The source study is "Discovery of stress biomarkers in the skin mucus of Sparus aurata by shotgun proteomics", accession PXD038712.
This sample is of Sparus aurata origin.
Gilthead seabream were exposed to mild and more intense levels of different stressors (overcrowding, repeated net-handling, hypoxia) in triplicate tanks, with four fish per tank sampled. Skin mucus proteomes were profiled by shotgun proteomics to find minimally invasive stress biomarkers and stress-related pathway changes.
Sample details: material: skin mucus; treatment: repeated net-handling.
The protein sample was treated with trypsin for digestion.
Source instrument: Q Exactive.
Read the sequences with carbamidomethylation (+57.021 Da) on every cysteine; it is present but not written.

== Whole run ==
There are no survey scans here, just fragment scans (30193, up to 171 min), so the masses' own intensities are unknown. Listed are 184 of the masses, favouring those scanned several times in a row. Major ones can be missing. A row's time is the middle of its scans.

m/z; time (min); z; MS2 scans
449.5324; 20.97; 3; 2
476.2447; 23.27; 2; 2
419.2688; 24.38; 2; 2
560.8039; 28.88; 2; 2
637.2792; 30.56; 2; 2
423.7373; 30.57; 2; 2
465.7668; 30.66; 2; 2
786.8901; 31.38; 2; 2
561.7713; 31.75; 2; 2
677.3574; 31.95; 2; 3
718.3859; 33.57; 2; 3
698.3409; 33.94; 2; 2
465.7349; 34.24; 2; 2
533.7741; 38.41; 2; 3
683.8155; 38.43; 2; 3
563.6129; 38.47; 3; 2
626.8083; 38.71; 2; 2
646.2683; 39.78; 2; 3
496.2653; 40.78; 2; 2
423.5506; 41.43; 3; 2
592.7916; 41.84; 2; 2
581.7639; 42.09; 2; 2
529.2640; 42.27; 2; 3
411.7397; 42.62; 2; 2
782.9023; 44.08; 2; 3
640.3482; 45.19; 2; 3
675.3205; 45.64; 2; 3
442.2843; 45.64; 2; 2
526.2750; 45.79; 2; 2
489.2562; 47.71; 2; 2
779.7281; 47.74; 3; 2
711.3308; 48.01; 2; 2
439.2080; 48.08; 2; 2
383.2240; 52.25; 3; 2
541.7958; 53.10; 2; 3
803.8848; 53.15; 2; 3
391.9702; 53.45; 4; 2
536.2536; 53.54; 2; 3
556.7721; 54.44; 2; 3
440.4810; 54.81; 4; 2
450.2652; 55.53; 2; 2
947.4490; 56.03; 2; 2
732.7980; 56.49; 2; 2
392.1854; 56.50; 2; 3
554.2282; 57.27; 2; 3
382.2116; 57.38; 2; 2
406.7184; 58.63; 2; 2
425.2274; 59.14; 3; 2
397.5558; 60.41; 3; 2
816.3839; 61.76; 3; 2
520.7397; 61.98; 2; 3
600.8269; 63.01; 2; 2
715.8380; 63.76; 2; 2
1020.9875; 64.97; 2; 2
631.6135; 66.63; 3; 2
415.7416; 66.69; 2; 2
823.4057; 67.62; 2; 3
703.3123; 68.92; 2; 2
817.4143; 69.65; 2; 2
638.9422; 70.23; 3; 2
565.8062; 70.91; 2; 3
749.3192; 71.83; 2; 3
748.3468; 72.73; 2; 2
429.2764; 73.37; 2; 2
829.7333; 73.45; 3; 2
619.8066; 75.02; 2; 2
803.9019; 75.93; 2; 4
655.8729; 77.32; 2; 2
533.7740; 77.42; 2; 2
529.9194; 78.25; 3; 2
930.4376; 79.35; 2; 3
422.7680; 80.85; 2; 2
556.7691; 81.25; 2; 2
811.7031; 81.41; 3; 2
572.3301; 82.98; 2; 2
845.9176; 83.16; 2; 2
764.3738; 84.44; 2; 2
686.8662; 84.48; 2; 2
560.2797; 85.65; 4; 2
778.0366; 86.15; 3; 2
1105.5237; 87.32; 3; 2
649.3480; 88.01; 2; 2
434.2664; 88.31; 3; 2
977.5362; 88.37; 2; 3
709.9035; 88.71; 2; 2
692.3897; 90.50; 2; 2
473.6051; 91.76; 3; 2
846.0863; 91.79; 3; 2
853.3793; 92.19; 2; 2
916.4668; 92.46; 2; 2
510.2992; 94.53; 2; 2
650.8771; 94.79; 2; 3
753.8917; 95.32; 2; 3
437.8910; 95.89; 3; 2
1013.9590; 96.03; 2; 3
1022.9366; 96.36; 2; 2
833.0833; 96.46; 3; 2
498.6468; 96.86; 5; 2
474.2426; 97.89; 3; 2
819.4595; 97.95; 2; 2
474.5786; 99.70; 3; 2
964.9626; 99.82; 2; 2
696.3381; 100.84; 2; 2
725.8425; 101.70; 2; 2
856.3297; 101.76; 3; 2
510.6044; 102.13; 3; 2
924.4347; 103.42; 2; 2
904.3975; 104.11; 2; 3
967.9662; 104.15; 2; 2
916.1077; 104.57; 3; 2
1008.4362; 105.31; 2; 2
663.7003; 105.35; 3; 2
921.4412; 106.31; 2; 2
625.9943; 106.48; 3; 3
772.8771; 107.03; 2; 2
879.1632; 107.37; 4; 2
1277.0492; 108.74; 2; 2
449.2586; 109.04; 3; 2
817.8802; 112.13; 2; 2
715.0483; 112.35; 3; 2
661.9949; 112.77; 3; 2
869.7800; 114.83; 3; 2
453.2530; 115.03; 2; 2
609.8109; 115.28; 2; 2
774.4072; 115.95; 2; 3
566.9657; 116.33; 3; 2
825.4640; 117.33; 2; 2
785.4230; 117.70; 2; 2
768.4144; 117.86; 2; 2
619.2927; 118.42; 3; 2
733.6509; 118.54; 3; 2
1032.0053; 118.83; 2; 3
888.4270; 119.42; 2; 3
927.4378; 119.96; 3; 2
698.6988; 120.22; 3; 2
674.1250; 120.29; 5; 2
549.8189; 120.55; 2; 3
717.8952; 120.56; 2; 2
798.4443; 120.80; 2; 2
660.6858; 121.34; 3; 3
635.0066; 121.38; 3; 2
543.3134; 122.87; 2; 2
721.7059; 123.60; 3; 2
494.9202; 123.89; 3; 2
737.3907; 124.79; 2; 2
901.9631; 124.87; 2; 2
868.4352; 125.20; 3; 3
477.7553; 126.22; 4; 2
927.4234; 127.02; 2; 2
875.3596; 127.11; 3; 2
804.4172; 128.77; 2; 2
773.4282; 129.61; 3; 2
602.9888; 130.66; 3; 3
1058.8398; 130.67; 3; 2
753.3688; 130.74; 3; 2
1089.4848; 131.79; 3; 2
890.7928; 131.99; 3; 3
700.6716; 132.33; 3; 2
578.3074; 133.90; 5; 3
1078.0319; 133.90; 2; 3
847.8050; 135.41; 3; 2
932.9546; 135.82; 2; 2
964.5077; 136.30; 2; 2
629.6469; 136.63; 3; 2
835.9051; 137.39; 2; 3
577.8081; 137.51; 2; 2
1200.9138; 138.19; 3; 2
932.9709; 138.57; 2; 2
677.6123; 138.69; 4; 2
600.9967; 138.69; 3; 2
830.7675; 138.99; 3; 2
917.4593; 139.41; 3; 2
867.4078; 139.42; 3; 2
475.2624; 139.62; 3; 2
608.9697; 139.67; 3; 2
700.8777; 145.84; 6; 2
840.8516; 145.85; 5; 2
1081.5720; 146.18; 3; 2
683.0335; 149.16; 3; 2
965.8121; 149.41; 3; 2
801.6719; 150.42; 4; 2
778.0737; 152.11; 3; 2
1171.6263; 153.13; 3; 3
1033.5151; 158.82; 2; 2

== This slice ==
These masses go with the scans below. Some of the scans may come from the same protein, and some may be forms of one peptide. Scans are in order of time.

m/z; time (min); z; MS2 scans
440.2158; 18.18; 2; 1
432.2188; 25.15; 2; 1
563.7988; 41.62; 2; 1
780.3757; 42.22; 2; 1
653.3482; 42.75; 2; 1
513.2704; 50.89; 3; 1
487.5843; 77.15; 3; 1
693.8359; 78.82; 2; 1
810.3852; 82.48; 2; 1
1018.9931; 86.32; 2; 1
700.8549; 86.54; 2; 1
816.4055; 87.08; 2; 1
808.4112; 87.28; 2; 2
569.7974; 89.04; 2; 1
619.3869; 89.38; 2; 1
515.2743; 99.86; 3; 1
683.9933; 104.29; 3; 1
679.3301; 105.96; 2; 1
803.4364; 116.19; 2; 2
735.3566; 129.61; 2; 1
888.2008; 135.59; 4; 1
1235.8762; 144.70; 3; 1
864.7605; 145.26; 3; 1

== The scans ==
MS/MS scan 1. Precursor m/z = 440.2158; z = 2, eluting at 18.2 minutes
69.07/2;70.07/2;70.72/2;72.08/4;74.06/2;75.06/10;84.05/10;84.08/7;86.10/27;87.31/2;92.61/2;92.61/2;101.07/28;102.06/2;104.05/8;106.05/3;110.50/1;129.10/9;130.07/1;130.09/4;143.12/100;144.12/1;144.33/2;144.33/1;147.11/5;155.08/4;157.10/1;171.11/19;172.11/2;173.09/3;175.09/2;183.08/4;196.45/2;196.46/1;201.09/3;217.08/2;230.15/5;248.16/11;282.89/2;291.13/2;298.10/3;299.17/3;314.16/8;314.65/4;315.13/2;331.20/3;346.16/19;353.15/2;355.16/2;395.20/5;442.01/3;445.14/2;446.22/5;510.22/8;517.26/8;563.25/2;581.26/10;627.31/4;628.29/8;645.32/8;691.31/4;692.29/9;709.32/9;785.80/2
Fragment assignments: 147.11 y1 +K, 248.16 y2 +T, 395.20 y3 +M[Oxidation], 510.22 y4 +D, 581.26 y5 +A, 291.13 y5++, 709.32 y6 +Q, 355.16 y6++, 171.11 b2 +GI, 299.17 b3 +Q, 129.10 y1-H2O, 130.09 y1-NH3, 230.15 y2-H2O, 331.20 y3-CH4SO, 446.22 y4-CH4SO, 517.26 y5-CH4SO, 563.25 y5-H2O, 645.32 y6-CH4SO, 691.31 y6-H2O, 692.29 y6-NH3, 346.16 y6-H2O++, 143.12 a2, 315.13 QAD internal, 74.06 T immonium, 84.05 Q-NH3 immonium, 84.08 K-NH3 immonium, 86.10 L/I immonium, 101.07 Q immonium, 104.05 M immonium
Potential peptides: {"GIQADM[Oxidation]TK": "secure, 99%"}
Protein: Caveolae associated protein 2b (A0A671YW72)

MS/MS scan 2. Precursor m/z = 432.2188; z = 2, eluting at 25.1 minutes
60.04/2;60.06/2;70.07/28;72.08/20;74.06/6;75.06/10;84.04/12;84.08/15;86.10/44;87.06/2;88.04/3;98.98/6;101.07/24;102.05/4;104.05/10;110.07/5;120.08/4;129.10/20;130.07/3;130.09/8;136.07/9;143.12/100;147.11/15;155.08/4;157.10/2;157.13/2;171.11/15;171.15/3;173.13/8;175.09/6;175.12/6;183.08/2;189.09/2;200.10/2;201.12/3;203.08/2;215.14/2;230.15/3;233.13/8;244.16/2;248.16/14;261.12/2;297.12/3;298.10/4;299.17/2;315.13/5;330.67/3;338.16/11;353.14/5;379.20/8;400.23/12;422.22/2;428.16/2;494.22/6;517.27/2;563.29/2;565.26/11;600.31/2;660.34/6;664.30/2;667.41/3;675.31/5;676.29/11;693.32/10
Relative to scan 1, this peptide measures about 15.99 Da lighter. Shared peaks include scan 1's b2, b3, y1 and y2. Moved by the same mass: that scan's y3 to 379.20, y4 to 494.22, y5 to 565.26, y6 to 693.32.
Fragment assignments: 147.11 y1 +K, 248.16 y2 +T, 379.20 y3 +M, 494.22 y4 +D, 565.26 y5 +A, 693.32 y6 +Q, 171.11 b2 +GI, 299.17 b3 +Q, 129.10 y1-H2O, 130.09 y1-NH3, 230.15 y2-H2O, 675.31 y6-H2O, 676.29 y6-NH3, 338.16 y6-H2O++, 143.12 a2, 200.10 QA internal, 315.13 QAD internal, 74.06 T immonium, 84.04 Q-NH3 immonium, 84.08 K-NH3 immonium, 86.10 L/I immonium, 88.04 D immonium, 101.07 Q immonium, 104.05 M immonium
Potential peptides: {"GIQADMTK": "secure, 99%"}
Protein: Caveolae associated protein 2b (A0A671YW72)

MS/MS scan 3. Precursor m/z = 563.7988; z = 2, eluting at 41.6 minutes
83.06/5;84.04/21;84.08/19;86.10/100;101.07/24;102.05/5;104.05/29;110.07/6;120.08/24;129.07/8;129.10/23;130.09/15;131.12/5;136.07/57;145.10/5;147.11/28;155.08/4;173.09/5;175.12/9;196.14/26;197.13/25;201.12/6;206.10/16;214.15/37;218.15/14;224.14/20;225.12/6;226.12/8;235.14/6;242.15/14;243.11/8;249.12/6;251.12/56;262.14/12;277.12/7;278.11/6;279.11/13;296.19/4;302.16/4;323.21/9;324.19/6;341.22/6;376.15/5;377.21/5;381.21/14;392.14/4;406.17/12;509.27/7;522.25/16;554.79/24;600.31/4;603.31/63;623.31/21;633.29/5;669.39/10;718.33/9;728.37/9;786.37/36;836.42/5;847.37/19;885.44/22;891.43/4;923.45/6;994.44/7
Fragment assignments: 147.11 y1 +K, 218.15 y2 +A, 381.21 y3 +Y, 509.27 y4 +Q, 623.31 y5 +N, 786.37 y6 +Y, 885.44 y7 +V, 242.15 b2 +QL, 341.22 b3 +V, 129.10 y1-H2O, 130.09 y1-NH3, 201.12 y2-NH3, 224.14 b2-H2O, 225.12 b2-NH3, 323.21 b3-H2O, 324.19 b3-NH3, 600.31 b5-H2O, 728.37 b6-H2O, 891.43 b7-H2O, 101.07 a1, 214.15 a2, 554.79 prec-H2O++, 243.11 NQ internal, 278.11 YN internal, 406.17 YNQ internal, 84.04 Q-NH3 immonium, 84.08 K-NH3 immonium, 86.10 L/I immonium, 136.07 Y immonium
Potential peptides: {"QLVYNQYAK": "secure, 99%"}
Protein: Interferon-induced protein with tetratricopeptide repeats 1-like (LOC115590993, A0A671URK2)

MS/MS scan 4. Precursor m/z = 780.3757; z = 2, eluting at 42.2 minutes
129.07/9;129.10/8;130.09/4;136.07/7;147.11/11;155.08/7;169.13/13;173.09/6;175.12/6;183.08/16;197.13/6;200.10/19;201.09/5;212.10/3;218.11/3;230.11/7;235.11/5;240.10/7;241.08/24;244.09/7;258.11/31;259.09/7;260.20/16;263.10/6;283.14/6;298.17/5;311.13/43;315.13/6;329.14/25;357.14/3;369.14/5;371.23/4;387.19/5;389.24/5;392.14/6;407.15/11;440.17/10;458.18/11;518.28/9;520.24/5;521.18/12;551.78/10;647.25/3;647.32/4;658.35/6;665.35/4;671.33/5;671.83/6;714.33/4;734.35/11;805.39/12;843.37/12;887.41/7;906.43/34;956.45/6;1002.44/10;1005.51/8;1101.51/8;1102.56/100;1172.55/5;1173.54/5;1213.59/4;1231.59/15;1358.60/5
Fragment assignments: 147.11 y1 +K, 260.20 y2 +I, 389.24 y3 +E, 518.28 y4 +E, 647.32 y5 +E, 734.35 y6 +S, 805.39 y7 +A, 906.43 y8 +T, 1005.51 y9 +V, 1102.56 y10 +P, 551.78 y10++, 1231.59 y11 +E, 201.09 b2 +EA, 329.14 b3 +Q, 458.18 b4 +E, 129.10 y1-H2O, 130.09 y1-NH3, 371.23 y3-H2O, 1213.59 y11-H2O, 671.33 y12-H2O++, 183.08 b2-H2O, 311.13 b3-H2O, 440.17 b4-H2O, 173.09 a2, 169.13 PV-CO internal, 197.13 PV internal, 200.10 AQ internal, 230.11 QE-CO internal, 240.10 QE-H2O internal, 241.08 EE-H2O internal, 258.11 QE internal, 259.09 EE internal, 298.17 PVT internal, 671.83 y12-H2O++ 13C
Potential peptides: {"EAQEPVTASEEEIK": "secure, 99%"}
Protein: Ribonucleoside-diphosphate reductase (RRM1, A0A671VWQ9)

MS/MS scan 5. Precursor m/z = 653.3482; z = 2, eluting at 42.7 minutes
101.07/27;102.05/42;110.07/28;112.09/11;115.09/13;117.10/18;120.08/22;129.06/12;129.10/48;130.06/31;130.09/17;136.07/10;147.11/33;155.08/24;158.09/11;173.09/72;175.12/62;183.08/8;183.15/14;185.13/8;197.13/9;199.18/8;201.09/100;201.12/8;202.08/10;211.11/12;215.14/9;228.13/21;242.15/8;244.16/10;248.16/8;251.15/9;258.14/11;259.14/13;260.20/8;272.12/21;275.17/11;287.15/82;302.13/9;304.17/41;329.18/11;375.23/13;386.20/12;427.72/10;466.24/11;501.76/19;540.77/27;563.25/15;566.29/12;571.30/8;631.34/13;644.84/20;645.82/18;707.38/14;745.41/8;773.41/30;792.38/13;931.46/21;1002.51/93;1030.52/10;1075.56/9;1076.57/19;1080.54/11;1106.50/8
Fragment assignments: 175.12 y1 +R, 375.23 y3 +VT, 792.38 y7, 1002.51 y9 +PL, 501.76 y9++, 304.17 b2 +FR, 931.46 b8, 466.24 b8++, 1030.52 b9 +V, 566.29 b10++ +T, 158.09 y1-NH3, 259.14 y2-NH3, 571.30 y10-NH3++, 287.15 b2-NH3, 644.84 prec-NH3++, 102.05 E immonium, 112.09 R-NH3 immonium, 120.08 F immonium
Potential peptides: {"FRPLNSSEVTR": "secure, 99%"}
Protein: Kinesin-like protein (KIF5B, A0A671WMP3)

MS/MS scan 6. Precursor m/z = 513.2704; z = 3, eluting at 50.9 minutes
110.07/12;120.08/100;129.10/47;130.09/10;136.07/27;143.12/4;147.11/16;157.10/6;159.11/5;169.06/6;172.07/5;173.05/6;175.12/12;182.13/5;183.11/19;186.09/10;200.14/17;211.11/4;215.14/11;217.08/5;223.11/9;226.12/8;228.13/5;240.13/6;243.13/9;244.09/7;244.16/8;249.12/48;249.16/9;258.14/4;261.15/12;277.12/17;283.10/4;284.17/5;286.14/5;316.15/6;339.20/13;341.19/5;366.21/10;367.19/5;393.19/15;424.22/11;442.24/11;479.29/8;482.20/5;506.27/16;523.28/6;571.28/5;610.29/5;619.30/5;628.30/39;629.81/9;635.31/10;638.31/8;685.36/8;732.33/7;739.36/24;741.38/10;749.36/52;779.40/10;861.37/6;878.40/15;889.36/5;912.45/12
Fragment assignments: 147.11 y1 +K, 284.17 y2 +H, 341.19 y3 +G, 442.24 y4 +T, 571.28 y5 +E, 628.30 y6 +G, 741.38 y7 +L, 912.45 y9 +GN, 228.13 b2 +QV, 129.10 y1-H2O, 130.09 y1-NH3, 610.29 y6-H2O, 211.11 b2-NH3, 366.21 b4-H2O, 367.19 b4-NH3, 479.29 b5-H2O, 779.40 b8-H2O, 200.14 a2, 110.07 H immonium
Potential peptides: {"QVGVLEGNLGETGHK": "secure, 99%"}
Protein: Keratin, type 1, gene c5 (krt1-c5, A0A671YCE0) (or a close relative)
Further peaks fit a co-eluting peptide: DGLTDVYNK [z=2] - 173.05 b2, 261.15 y2, 286.14 b3, 424.22 y3, 523.28 y4, 638.31 y5, 739.36 y6

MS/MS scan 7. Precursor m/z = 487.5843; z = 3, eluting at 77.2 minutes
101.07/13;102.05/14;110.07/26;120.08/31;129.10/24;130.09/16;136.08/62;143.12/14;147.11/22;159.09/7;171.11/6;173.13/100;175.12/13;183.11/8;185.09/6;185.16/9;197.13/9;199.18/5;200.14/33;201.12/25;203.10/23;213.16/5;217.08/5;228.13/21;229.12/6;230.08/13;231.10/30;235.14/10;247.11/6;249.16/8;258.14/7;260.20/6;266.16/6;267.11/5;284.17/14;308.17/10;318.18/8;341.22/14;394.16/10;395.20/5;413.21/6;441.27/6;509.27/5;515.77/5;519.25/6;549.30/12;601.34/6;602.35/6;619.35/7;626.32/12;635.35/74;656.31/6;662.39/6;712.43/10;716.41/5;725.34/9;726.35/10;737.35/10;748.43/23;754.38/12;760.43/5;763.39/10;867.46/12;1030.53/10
Fragment assignments: 147.11 y1 +K, 284.17 y2 +H, 413.21 y3 +E, 626.32 y5 +NV, 754.38 y6 +Q, 867.46 y7 +L, 1030.53 y8 +Y, 515.77 y8++, 201.12 b2 +SL, 129.10 y1-H2O, 130.09 y1-NH3, 266.16 y2-H2O, 395.20 y3-H2O, 737.35 y6-NH3, 183.11 b2-H2O, 173.13 a2, 394.16 TEY internal, 519.25 YLQN internal, 101.07 Q immonium, 102.05 E immonium, 110.07 H immonium, 136.08 Y immonium
Potential peptides: {"SLTEYLQNVEHK": "secure, 99%"}
Protein: Kinesin-like protein (KIF5B, A0A671WMP3)
Further peaks fit a co-eluting peptide: GIHPTIISESFQK [z=3] - 171.11 b2, 308.17 b3, 509.27 y4, 619.35 b6, 725.34 y6

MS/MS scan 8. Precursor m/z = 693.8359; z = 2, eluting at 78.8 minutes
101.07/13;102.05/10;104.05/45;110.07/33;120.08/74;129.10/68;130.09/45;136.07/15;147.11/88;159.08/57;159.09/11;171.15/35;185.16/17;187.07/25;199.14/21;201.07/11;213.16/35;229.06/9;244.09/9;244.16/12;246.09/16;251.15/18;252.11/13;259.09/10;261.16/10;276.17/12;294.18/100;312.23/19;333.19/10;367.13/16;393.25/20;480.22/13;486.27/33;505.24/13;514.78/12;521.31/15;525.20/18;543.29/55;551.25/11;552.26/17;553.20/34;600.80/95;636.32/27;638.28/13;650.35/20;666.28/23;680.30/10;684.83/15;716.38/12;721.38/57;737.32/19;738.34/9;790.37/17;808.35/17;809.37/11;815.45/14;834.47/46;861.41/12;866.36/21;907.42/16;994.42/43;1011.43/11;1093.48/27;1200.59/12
Fragment assignments: 147.11 y1 +K, 294.18 y2 +F, 393.25 y3 +V, 521.31 y4 +Q, 650.35 y5 +E, 721.38 y6 +A, 834.47 y7 +L, 486.27 y8++ +H, 514.78 y9++ +G, 543.29 y10++ +G, 1200.59 y11 +N[Deamidated], 600.80 y11++, 636.32 y12++ +A, 187.07 b2 +DA, 553.20 b6, 666.28 b7 +L, 737.32 b8 +A, 866.36 b9 +E, 994.42 b10 +Q, 1093.48 b11 +V, 129.10 y1-H2O, 130.09 y1-NH3, 276.17 y2-H2O, 159.08 a2, 525.20 a6, 638.28 a7, 684.83 prec-H2O++, 244.09 AN[Deamidated]G internal, 251.15 HL internal, 252.11 GGH internal, 367.13 N[Deamidated]GGH internal, 101.07 Q immonium, 102.05 E immonium, 110.07 H immonium, 120.08 F immonium
Potential peptides: {"DAN[Deamidated]GGHLAEQVFK": "secure, 99%"}
Protein: Profilin (LOC115578193, A0A671WUP5)

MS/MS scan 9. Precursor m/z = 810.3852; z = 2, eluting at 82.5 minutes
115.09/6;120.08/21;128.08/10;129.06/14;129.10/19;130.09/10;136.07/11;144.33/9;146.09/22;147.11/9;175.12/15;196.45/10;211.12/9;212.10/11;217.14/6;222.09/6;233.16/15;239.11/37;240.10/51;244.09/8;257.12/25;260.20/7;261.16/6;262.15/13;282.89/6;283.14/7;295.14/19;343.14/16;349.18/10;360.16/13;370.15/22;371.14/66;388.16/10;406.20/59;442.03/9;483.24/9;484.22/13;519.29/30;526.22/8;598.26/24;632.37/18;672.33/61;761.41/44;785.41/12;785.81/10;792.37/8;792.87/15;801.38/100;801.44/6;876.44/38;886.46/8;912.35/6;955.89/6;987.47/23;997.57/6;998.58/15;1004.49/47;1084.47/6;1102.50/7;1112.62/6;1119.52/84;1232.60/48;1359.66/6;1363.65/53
Fragment assignments: 175.12 y1 +R, 262.15 y2 +S, 349.18 y3 +S, 406.20 y4 +G, 519.29 y5 +L, 632.37 y6 +L, 761.41 y7 +E, 876.44 y8 +D, 1004.49 y9 +Q, 1119.52 y10 +D, 1232.60 y11 +L, 1363.65 y12 +M, 257.12 b2 +QQ, 388.16 b3 +M, 987.47 y9-NH3, 1102.50 y10-NH3, 239.11 b2-H2O, 240.10 b2-NH3, 370.15 b3-H2O, 371.14 b3-NH3, 483.24 b4-H2O, 484.22 b4-NH3, 598.26 b5-H2O, 801.38 prec-H2O++, 244.09 DQ internal, 360.16 MLD internal
Potential peptides: {"QQMLDQDELLGSSR": "secure, 99%"}
Protein: Kinesin-like protein (KIF5B, A0A671WMP3)

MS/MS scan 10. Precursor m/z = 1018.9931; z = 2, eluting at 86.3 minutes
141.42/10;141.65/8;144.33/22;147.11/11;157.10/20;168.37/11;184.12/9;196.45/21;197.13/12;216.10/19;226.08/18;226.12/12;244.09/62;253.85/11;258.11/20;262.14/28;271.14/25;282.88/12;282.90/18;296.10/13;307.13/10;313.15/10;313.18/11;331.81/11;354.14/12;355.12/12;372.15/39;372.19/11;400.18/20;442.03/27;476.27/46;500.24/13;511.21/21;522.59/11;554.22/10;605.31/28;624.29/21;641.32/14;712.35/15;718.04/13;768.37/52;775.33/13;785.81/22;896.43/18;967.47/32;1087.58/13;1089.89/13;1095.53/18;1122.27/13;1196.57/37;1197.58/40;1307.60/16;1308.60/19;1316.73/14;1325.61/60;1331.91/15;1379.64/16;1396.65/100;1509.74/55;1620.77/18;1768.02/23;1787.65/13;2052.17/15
Fragment assignments: 147.11 y1 +K, 262.14 y2 +D, 476.27 y4 +TL, 605.31 y5 +E, 768.37 y6 +Y, 896.43 y7 +Q, 967.47 y8 +A, 1095.53 y9 +Q, 1196.57 y10 +T, 1325.61 y11 +E, 1396.65 y12 +A, 1509.74 y13 +L, 157.10 b2 +GV, 271.14 b3 +N, 400.18 b4 +E, 641.32 b6 +QL, 712.35 b7 +A, 1307.60 y11-H2O, 1308.60 y11-NH3, 1620.77 y14-NH3, 511.21 b5-NH3, 624.29 b6-NH3, 372.19 a4, 216.10 NE-CO internal, 226.08 NE-H2O internal, 244.09 NE internal, 258.11 EQ internal, 313.18 QLA internal, 354.14 NEQ-H2O internal, 372.15 NEQ internal, 1197.58 y10 13C
Potential peptides: {"GVNEQLAETQAQYETLDK": "secure, 99%"}
Protein: Neurabin-1 (ppp1r9ala, A0A671YJA8)

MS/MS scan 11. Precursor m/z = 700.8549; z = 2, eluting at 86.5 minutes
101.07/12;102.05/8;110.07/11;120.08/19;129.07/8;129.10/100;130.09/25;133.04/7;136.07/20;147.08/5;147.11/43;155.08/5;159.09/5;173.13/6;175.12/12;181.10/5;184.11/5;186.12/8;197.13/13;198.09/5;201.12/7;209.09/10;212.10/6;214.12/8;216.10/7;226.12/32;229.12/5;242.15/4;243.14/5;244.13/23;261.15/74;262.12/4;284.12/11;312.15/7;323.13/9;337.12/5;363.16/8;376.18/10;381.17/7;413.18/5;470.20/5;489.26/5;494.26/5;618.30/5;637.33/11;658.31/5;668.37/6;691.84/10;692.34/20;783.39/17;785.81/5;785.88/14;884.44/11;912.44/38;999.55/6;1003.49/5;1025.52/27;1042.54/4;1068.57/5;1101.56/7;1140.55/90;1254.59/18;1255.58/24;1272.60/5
Fragment assignments: 147.11 y1 +K, 261.15 y2 +N, 376.18 y3 +D, 489.26 y4 +L, 618.30 y5 +E, 312.15 b3 +[Gln->pyro-Glu]-QIS, 668.37 b6 +SLR, 783.39 b7 +D, 912.44 b8 +E, 1025.52 b9 +L, 1140.55 b10 +D, 1254.59 b11 +N, 129.10 y1-H2O, 130.09 y1-NH3, 243.14 y2-H2O, 244.13 y2-NH3, 381.17 b4-H2O, 494.26 b5-H2O, 197.13 a2, 884.44 a8, 691.84 prec-H2O++, 692.34 prec-NH3++, 173.13 IS-CO internal, 201.12 IS internal, 229.12 LD internal, 101.07 Q immonium, 102.05 E immonium
Potential peptides: {"[Gln->pyro-Glu]-QISSLRDELDNK": "secure, 99%"}
Protein: Kinesin-like protein (KIF5B, A0A671WMP3)

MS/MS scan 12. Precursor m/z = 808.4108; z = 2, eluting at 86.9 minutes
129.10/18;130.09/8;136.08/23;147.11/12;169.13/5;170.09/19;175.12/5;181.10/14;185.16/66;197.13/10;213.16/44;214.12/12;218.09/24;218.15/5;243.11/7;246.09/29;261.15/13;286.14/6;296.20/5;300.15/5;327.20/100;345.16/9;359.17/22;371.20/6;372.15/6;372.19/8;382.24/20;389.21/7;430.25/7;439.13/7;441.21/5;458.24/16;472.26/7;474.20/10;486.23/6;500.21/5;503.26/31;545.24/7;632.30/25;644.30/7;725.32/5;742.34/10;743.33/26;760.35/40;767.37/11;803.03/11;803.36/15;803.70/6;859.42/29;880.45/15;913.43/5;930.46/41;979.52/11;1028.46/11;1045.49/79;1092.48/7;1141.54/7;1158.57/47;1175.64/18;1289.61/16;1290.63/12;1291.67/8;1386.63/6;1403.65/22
Fragment assignments: 147.11 y1 +K, 261.15 y2 +N, 389.21 y3 +Q, 503.26 y4 +N, 632.30 y5 +E, 760.35 y6 +Q, 859.42 y7 +V, 930.46 y8 +A, 1045.49 y9 +D, 1158.57 y10 +L, 1289.61 y11 +M, 1403.65 y12 +N, 213.16 b2 +LV, 327.20 b3 +N, 458.24 b4 +M, 129.10 y1-H2O, 130.09 y1-NH3, 371.20 y3-H2O, 372.19 y3-NH3, 486.23 y4-NH3, 742.34 y6-H2O, 743.33 y6-NH3, 913.43 y8-NH3, 1028.46 y9-NH3, 1141.54 y10-NH3, 1386.63 y12-NH3, 441.21 b4-NH3, 185.16 a2, 430.25 a4, 214.12 VN internal, 218.09 NM-CO internal, 243.11 NQ internal, 246.09 NM internal, 286.14 DAV internal, 300.15 LDA internal, 345.16 VNM internal, 359.17 NML internal, 372.15 QEN internal, 474.20 NMLD internal, 500.21 QENQ internal
Potential peptides: {"LVNMLDAVQENQNK": "secure, 99%"}
Protein: Caveolae associated protein 2b (A0A671YW72)

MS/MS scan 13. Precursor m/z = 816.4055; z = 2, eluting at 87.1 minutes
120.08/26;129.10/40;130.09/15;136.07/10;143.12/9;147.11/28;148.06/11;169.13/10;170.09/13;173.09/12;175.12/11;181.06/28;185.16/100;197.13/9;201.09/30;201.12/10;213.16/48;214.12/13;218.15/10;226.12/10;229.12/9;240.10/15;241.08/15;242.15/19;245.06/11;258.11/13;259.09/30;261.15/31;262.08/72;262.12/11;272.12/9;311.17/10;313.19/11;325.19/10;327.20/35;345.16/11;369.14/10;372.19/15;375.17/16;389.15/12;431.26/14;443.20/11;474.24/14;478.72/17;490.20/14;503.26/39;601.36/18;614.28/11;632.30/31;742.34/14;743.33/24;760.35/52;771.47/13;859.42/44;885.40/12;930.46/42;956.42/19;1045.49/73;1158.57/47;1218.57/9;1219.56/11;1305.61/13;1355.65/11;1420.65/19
Relative to scan 12, the neutral mass is about 15.99 Da heavier. The peaks in common include that scan's y2, y4, y5, y6, y7, y8, y9 and y10. Moved by the same mass: scan 12's b4 to 474.24, y11 to 1305.61.
Fragment assignments: 147.11 y1 +K, 261.15 y2 +N, 503.26 y4 +NQ, 632.30 y5 +E, 760.35 y6 +Q, 859.42 y7 +V, 930.46 y8 +A, 1045.49 y9 +D, 1158.57 y10 +L, 1305.61 y11 +M[Oxidation], 213.16 b2 +LV, 327.20 b3 +N, 474.24 b4 +M[Oxidation], 129.10 y1-H2O, 130.09 y1-NH3, 372.19 y3-NH3, 614.28 y5-H2O, 742.34 y6-H2O, 743.33 y6-NH3, 1355.65 y12-CH4SO, 185.16 a2, 201.12 LD-CO internal, 214.12 VN internal, 229.12 LD internal, 240.10 QE-H2O internal, 258.11 QE internal, 262.08 NM[Oxidation] internal, 375.17 NM[Oxidation]L internal, 490.20 NM[Oxidation]LD internal
Potential peptides: {"LVNM[Oxidation]LDAVQENQNK": "secure, 99%"}
Protein: Caveolae associated protein 2b (A0A671YW72)

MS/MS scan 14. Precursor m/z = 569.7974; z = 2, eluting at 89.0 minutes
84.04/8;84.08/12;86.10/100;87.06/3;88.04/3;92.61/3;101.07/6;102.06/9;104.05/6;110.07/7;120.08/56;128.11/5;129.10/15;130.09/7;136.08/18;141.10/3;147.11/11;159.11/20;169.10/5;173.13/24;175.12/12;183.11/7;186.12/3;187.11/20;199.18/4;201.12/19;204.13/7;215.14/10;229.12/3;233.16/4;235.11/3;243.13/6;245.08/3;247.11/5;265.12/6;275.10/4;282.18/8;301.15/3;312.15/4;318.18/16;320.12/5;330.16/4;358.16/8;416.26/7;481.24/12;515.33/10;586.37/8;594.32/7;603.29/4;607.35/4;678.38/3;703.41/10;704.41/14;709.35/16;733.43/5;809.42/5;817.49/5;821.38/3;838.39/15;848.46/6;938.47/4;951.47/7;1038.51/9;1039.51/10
Fragment assignments: 147.11 y1 +K, 678.38 y6, 809.42 y7 +M, 938.47 y8 +E, 1039.51 y9 +T, 201.12 b2 +VT, 330.16 b3 +E, 129.10 y1-H2O, 130.09 y1-NH3, 183.11 b2-H2O, 312.15 b3-H2O, 173.13 a2, 84.04 E-H2O immonium, 84.08 K-NH3 immonium, 86.10 L/I immonium, 102.06 E immonium, 104.05 M immonium
Potential peptides: {"VTEMMSSLLK": "probable, 90%"}
Protein: Kinesin-like protein (KIF5B, A0A671WMP3)
Further peaks fit a co-eluting peptide: GDFISTVQLR [z=2] - 175.12 y1, 320.12 b3, 416.26 y3, 515.33 y4, 703.41 y6

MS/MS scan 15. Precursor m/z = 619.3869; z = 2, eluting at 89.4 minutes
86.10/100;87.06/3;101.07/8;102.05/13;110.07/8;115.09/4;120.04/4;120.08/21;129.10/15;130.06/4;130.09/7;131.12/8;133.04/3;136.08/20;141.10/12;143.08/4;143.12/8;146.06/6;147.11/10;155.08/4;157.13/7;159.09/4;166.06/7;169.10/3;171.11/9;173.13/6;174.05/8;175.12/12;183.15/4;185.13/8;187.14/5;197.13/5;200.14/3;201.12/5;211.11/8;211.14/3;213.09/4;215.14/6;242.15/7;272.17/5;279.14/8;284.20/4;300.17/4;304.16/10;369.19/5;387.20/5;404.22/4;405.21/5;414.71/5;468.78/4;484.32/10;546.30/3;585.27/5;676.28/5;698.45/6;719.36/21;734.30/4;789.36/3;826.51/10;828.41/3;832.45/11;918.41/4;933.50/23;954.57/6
Fragment assignments: 175.12 y1 +R, 484.32 y4 +PVL, 698.45 y6 +TL, 826.51 y7 +Q, 954.57 y8 +Q, 171.11 b2 +AV, 284.20 b3 +I, 468.78 y8-H2O++, 143.12 a2, 86.10 L/I immonium, 101.07 Q immonium
Potential peptides: {"AVIQQTLPVLR": "secure, 99%"}
Protein: Exportin 6 (XPO6, A0A671WH04)

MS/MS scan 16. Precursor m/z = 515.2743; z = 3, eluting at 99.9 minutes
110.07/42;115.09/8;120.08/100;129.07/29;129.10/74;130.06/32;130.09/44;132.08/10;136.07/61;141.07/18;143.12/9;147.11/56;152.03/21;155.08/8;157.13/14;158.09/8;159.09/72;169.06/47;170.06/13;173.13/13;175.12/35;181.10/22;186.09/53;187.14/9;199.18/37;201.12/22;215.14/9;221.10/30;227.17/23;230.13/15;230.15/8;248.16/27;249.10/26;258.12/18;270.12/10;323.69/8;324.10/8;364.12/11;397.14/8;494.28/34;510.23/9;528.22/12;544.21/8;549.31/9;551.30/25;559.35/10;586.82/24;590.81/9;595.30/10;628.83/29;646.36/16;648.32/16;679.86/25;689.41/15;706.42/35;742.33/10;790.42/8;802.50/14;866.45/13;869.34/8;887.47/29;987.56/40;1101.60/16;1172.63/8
Fragment assignments: 147.11 y1 +K, 248.16 y2 +T, 987.56 y8, 494.28 y8++, 1101.60 y9 +N, 551.30 y9++, 1172.63 y10 +A, 586.82 y10++, 679.86 y11++ +W, 186.09 b2 +GQ, 129.10 y1-H2O, 130.09 y1-NH3, 230.15 y2-H2O, 169.06 b2-NH3, 158.09 a2, 120.08 F immonium, 159.09 W immonium
Potential peptides: {"GQWANPFRPELTK": "secure, 99%"}
Protein: a variant or close relative of Thyroxine-binding globulin (LOC115581111, A0A671VW10)

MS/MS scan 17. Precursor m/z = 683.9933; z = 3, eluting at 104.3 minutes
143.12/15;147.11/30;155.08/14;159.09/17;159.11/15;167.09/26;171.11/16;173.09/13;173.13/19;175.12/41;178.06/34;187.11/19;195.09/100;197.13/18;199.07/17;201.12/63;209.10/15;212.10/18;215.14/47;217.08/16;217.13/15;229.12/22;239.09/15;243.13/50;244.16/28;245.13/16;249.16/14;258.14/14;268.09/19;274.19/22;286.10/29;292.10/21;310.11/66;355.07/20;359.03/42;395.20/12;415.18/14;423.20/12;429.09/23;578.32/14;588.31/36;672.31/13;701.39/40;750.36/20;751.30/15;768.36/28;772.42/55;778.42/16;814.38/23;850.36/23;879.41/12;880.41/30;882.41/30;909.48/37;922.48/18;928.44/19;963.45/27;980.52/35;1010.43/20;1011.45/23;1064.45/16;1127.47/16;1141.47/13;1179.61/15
Fragment assignments: 175.12 y1 +R, 274.19 y2 +V, 588.31 y5 +GQE, 701.39 y6 +I, 772.42 y7 +A, 909.48 y8 +H, 980.52 y9 +A, 1179.61 y11 +AQ, 814.38 y15++, 928.44 y17++ +DI, 195.09 b2 +GH, 310.11 b3 +D, 423.20 b4 +I, 212.10 b4++, 1141.47 b11, 292.10 b3-H2O, 167.09 a2, 395.20 a4, 415.18 DIEG internal
Potential peptides: {"GHDIEGMMAQAHAIGQEVR": "secure, 99%"}
Protein: Keratin, type 1, gene c5 (krt1-c5, A0A671YCE0) (or a close relative)

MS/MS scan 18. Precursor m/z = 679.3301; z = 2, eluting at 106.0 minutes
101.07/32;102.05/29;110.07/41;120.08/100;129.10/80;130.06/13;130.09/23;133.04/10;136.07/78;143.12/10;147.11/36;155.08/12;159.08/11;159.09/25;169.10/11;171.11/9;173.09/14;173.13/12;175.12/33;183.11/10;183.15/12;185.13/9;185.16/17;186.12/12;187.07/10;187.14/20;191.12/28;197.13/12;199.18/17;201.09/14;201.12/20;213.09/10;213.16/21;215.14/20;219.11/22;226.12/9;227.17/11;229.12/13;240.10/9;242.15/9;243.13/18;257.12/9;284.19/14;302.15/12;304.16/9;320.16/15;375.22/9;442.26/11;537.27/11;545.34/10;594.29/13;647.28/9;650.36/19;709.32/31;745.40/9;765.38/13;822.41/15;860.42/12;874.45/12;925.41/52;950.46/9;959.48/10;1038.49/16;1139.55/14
Fragment assignments: 175.12 y1 +R, 537.27 y4 +QSF, 650.36 y5 +I, 765.38 y6 +D, 925.41 y7 +C, 1038.49 y8 +L, 1139.55 y9 +T, 219.11 b2 +FA, 320.16 b3 +T, 302.15 b3-H2O, 191.12 a2, 101.07 Q immonium, 120.08 F immonium, 133.04 C(cam) immonium
Potential peptides: {"FATLCDIQSFR": "secure, 99%"}
Protein: LIM domain containing preferred translocation partner in lipoma (LPP, A0A671UR65)

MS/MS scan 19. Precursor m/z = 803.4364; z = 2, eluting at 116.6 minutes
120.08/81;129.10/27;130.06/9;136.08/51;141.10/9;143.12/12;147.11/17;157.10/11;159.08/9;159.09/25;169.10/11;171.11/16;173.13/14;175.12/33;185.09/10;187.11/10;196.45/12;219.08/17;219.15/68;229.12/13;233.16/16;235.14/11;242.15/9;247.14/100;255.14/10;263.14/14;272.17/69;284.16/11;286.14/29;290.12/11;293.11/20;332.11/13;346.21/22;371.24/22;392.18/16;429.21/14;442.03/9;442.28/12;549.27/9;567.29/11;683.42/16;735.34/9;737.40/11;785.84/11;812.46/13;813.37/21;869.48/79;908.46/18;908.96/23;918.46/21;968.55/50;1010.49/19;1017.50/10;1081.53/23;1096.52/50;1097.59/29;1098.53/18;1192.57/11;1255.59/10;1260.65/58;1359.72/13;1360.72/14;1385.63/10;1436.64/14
Fragment assignments: 175.12 y1 +R, 272.17 y2 +P, 371.24 y3 +V, 442.28 y4 +A, 683.42 y6 +QI, 812.46 y7 +E, 869.48 y8 +G, 968.55 y9 +V, 1097.59 y10 +E, 1260.65 y11 +Y, 1359.72 y12 +V, 247.14 b2 +VF, 346.21 b3 +V, 255.14 y2-NH3, 219.15 a2, 129.10 VG-CO internal, 143.12 AV-CO internal, 157.10 VG internal, 171.11 AV internal, 229.12 EV internal, 235.14 VY-CO internal, 242.15 QI internal, 263.14 VY internal, 293.11 YE internal, 392.18 VYE internal, 120.08 F immonium, 136.08 Y immonium, 1360.72 y12 13C
Potential peptides: {"VFVYEVGEQIAVPR": "secure, 99%"}
Protein: Dynein cytoplasmic 1 intermediate chain 2 (DYNC1I2, A0A671YPM8)
Further peaks fit a co-eluting peptide: ADVIQATGDAVCIFK [z=2] - 147.11 y1, 286.14 b3, 567.29 y4, 737.40 y6, 1010.49 y9, 1081.53 y10

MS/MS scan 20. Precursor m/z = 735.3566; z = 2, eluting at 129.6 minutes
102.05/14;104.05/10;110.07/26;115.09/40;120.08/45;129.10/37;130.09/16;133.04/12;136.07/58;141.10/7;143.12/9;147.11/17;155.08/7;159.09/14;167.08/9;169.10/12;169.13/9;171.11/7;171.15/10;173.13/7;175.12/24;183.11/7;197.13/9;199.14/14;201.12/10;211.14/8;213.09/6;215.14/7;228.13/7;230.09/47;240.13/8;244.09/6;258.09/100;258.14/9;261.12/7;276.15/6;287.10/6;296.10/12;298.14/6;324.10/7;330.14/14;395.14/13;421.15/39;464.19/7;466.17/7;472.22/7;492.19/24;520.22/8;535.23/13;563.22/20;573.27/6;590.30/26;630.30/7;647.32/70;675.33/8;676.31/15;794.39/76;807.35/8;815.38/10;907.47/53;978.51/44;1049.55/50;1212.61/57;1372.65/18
Fragment assignments: -
Potential peptides: unidentified

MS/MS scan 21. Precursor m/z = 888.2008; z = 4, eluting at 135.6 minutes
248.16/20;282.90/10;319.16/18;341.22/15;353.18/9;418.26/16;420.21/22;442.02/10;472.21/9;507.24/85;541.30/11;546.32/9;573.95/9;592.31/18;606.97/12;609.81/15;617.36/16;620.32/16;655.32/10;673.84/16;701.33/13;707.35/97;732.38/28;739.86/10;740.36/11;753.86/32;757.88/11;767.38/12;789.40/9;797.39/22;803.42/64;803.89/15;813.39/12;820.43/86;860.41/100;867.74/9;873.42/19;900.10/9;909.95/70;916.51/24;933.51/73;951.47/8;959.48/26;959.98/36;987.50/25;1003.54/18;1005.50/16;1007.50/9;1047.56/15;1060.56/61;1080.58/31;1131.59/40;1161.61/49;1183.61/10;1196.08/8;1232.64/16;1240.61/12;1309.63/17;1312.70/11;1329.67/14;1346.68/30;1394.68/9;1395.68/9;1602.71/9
Fragment assignments: 319.16 y3 +DGK, 420.21 y4 +T, 507.24 y5 +S, 620.32 y6 +I, 707.35 y7 +S, 820.43 y8 +I, 933.51 y9 +L, 1047.56 y10 +N, 1161.61 y11 +N, 1232.64 y12 +A, 541.30 b6, 987.50 b10, 1183.61 b12 +PV, 592.31 b12++, 1346.68 b13 +Y, 673.84 b13++, 753.86 b14++ +C, 860.41 b16++ +VN, 573.95 b16+++, 909.95 b17++ +V, 606.97 b17+++, 959.48 b18++ +V, 803.42 y8-NH3, 916.51 y9-NH3, 1329.67 y13-NH3, 959.98 b18++ 13C
Potential peptides: {"TPLSAAAHTHPVYCVNVVGTQNANNLISISTDGK": "secure, 99%"}
Protein: Dynein cytoplasmic 1 intermediate chain 2 (DYNC1I2, A0A671YPM8)
Further peaks fit a co-eluting peptide: VIQVHDQIFCCMAGSLADAQAVTK [z=3] - 248.16 y2, 341.22 b3, 418.26 y4, 546.32 y5, 617.36 y6, 732.38 y7, 1003.54 y10, 1060.56 y11, 1080.58 b9, 1131.59 y12, 1240.61 b10, 1602.71 b13

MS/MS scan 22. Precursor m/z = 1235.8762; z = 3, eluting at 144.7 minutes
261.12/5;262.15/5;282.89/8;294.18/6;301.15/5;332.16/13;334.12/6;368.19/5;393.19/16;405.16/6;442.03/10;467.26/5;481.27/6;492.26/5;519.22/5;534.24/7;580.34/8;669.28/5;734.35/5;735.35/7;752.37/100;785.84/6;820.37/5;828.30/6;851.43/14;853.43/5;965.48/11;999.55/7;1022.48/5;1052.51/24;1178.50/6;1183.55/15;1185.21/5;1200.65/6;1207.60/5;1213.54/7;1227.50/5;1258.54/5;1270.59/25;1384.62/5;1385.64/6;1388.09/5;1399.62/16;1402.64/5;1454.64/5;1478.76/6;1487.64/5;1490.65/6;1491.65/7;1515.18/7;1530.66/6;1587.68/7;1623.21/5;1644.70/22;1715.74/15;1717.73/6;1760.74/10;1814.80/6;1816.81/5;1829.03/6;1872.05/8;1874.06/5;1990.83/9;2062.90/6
Fragment assignments: 262.15 y2 +SR, 393.19 y3 +M, 492.26 y4 +V, 752.37 y6 +PY, 851.43 y7 +V, 965.48 y8 +N, 1052.51 y9 +S, 1183.55 y10 +M, 1270.59 y11 +S, 1399.62 y12 +E, 1530.66 y13 +M, 1587.68 y14 +G, 1644.70 y15 +G, 1715.74 y16 +A, 1814.80 y17 +V, 332.16 b3 +SIM, 534.24 b5 +MA, 820.37 b8 +AQS, 1760.74 b16, 1990.83 b18 +MV, 735.35 y6-NH3, 261.12 PY internal, 301.15 SNV internal, 334.12 MMA internal, 405.16 LMC internal
Potential peptides: {"SIMMAAQSLMCGHQDVMVAGGMESMSNVPYVMSR": "secure, 99%"}
Protein: acetyl-CoA C-acetyltransferase (ACAT1, A0A671W2S9)

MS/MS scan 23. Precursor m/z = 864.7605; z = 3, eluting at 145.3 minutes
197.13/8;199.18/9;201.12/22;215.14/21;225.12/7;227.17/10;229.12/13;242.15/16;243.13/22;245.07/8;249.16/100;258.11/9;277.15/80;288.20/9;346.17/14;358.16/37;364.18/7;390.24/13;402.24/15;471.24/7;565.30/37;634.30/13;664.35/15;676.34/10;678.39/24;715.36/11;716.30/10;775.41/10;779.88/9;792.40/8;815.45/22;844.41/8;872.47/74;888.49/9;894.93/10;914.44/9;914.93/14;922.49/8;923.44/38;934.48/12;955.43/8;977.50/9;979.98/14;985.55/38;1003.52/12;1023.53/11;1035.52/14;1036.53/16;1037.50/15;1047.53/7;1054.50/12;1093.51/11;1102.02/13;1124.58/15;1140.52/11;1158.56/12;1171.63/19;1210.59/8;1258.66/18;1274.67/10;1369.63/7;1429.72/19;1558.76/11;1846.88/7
Fragment assignments: 288.20 y2 +LR, 402.24 y3 +N, 565.30 y4 +Y, 678.39 y5 +I, 815.45 y6 +H, 872.47 y7 +G, 985.55 y8 +L, 1171.63 y9 +W, 1258.66 y10 +S, 1429.72 y12 +GN, 715.36 y12++, 1558.76 y13 +E, 779.88 y13++, 844.41 y14++ +E, 894.93 y15++ +T, 923.44 y16++ +G, 979.98 y17++ +I, 1037.50 y18++ +D, 1102.02 y19++ +E, 1158.56 y20++ +L, 277.15 b2 +YL, 390.24 b3 +L, 634.30 b5 +ED, 914.44 y16-H2O++, 914.93 y16-NH3++, 1093.51 y19-NH3++, 249.16 a2, 199.18 LL-CO internal, 201.12 DI-CO internal, 215.14 LE-CO internal, 225.12 LE-H2O internal, 227.17 LL internal, 229.12 DI internal, 243.13 LE internal, 245.07 ED internal, 358.16 LED internal, 471.24 LLED internal
Potential peptides: {"YLLEDIGTEEGNSWLGHIYNLR": "secure, 99%"}
Protein: Interferon-induced protein with tetratricopeptide repeats 1-like (LOC115590993, A0A671URK2)

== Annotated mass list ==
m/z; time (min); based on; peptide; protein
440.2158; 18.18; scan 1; GIQADM[Oxidation]TK; Caveolae associated protein 2b (A0A671YW72)
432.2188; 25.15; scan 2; GIQADMTK; Caveolae associated protein 2b (A0A671YW72)
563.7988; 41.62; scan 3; QLVYNQYAK; Interferon-induced protein with tetratricopeptide repeats 1-like (A0A671URK2)
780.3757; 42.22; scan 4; EAQEPVTASEEEIK; RRM1
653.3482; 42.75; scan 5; FRPLNSSEVTR; KIF5B
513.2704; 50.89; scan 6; QVGVLEGNLGETGHK; krt1-c5 (or a close relative)
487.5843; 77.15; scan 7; SLTEYLQNVEHK; KIF5B
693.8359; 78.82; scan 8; DAN[Deamidated]GGHLAEQVFK; Profilin (A0A671WUP5)
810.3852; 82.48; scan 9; QQMLDQDELLGSSR; KIF5B
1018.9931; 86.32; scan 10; GVNEQLAETQAQYETLDK; ppp1r9ala
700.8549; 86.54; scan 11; [Gln->pyro-Glu]-QISSLRDELDNK; KIF5B
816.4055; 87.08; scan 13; LVNM[Oxidation]LDAVQENQNK; Caveolae associated protein 2b (A0A671YW72)
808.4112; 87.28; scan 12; LVNMLDAVQENQNK; Caveolae associated protein 2b (A0A671YW72)
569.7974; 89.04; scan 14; VTEMMSSLLK; KIF5B
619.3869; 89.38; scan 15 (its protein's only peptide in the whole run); AVIQQTLPVLR; XPO6 (rests on one peptide)
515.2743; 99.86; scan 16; GQWANPFRPELTK; a variant or close relative of Thyroxine-binding globulin (A0A671VW10)
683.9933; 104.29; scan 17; GHDIEGMMAQAHAIGQEVR; krt1-c5 (or a close relative)
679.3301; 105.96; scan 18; FATLCDIQSFR; LPP
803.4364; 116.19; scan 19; VFVYEVGEQIAVPR; DYNC1I2
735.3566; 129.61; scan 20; unassigned; -
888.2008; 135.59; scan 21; TPLSAAAHTHPVYCVNVVGTQNANNLISISTDGK; DYNC1I2
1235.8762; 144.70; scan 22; SIMMAAQSLMCGHQDVMVAGGMESMSNVPYVMSR; ACAT1
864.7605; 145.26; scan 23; YLLEDIGTEEGNSWLGHIYNLR; Interferon-induced protein with tetratricopeptide repeats 1-like (A0A671URK2)

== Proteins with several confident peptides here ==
- Scans 1, 2, 12 and 13: 2 peptides of Caveolae associated protein 2b (A0A671YW72). These scans cover residues 67-80 and 94-101 of its 187 residues.
- Scans 3 and 23: 2 peptides of Interferon-induced protein with tetratricopeptide repeats 1-like (LOC115590993, A0A671URK2). These scans cover residues 34-55 and 367-375 of its 436 residues.
- Scans 5, 7, 9, 11 and 14: 5 peptides of Kinesin-like protein (KIF5B, A0A671WMP3). These scans cover residues 15-25, 449-462, 549-558, 645-656 and 713-724 of its 963 residues.
- Scans 6 and 17: 2 peptides of Keratin, type 1, gene c5 (krt1-c5, A0A671YCE0). These scans cover residues 113-131 and 306-320 of its 426 residues.
- Scans 19 and 21: 2 peptides of Dynein cytoplasmic 1 intermediate chain 2 (DYNC1I2, A0A671YPM8). These scans cover residues 385-418 and 606-619 of its 650 residues.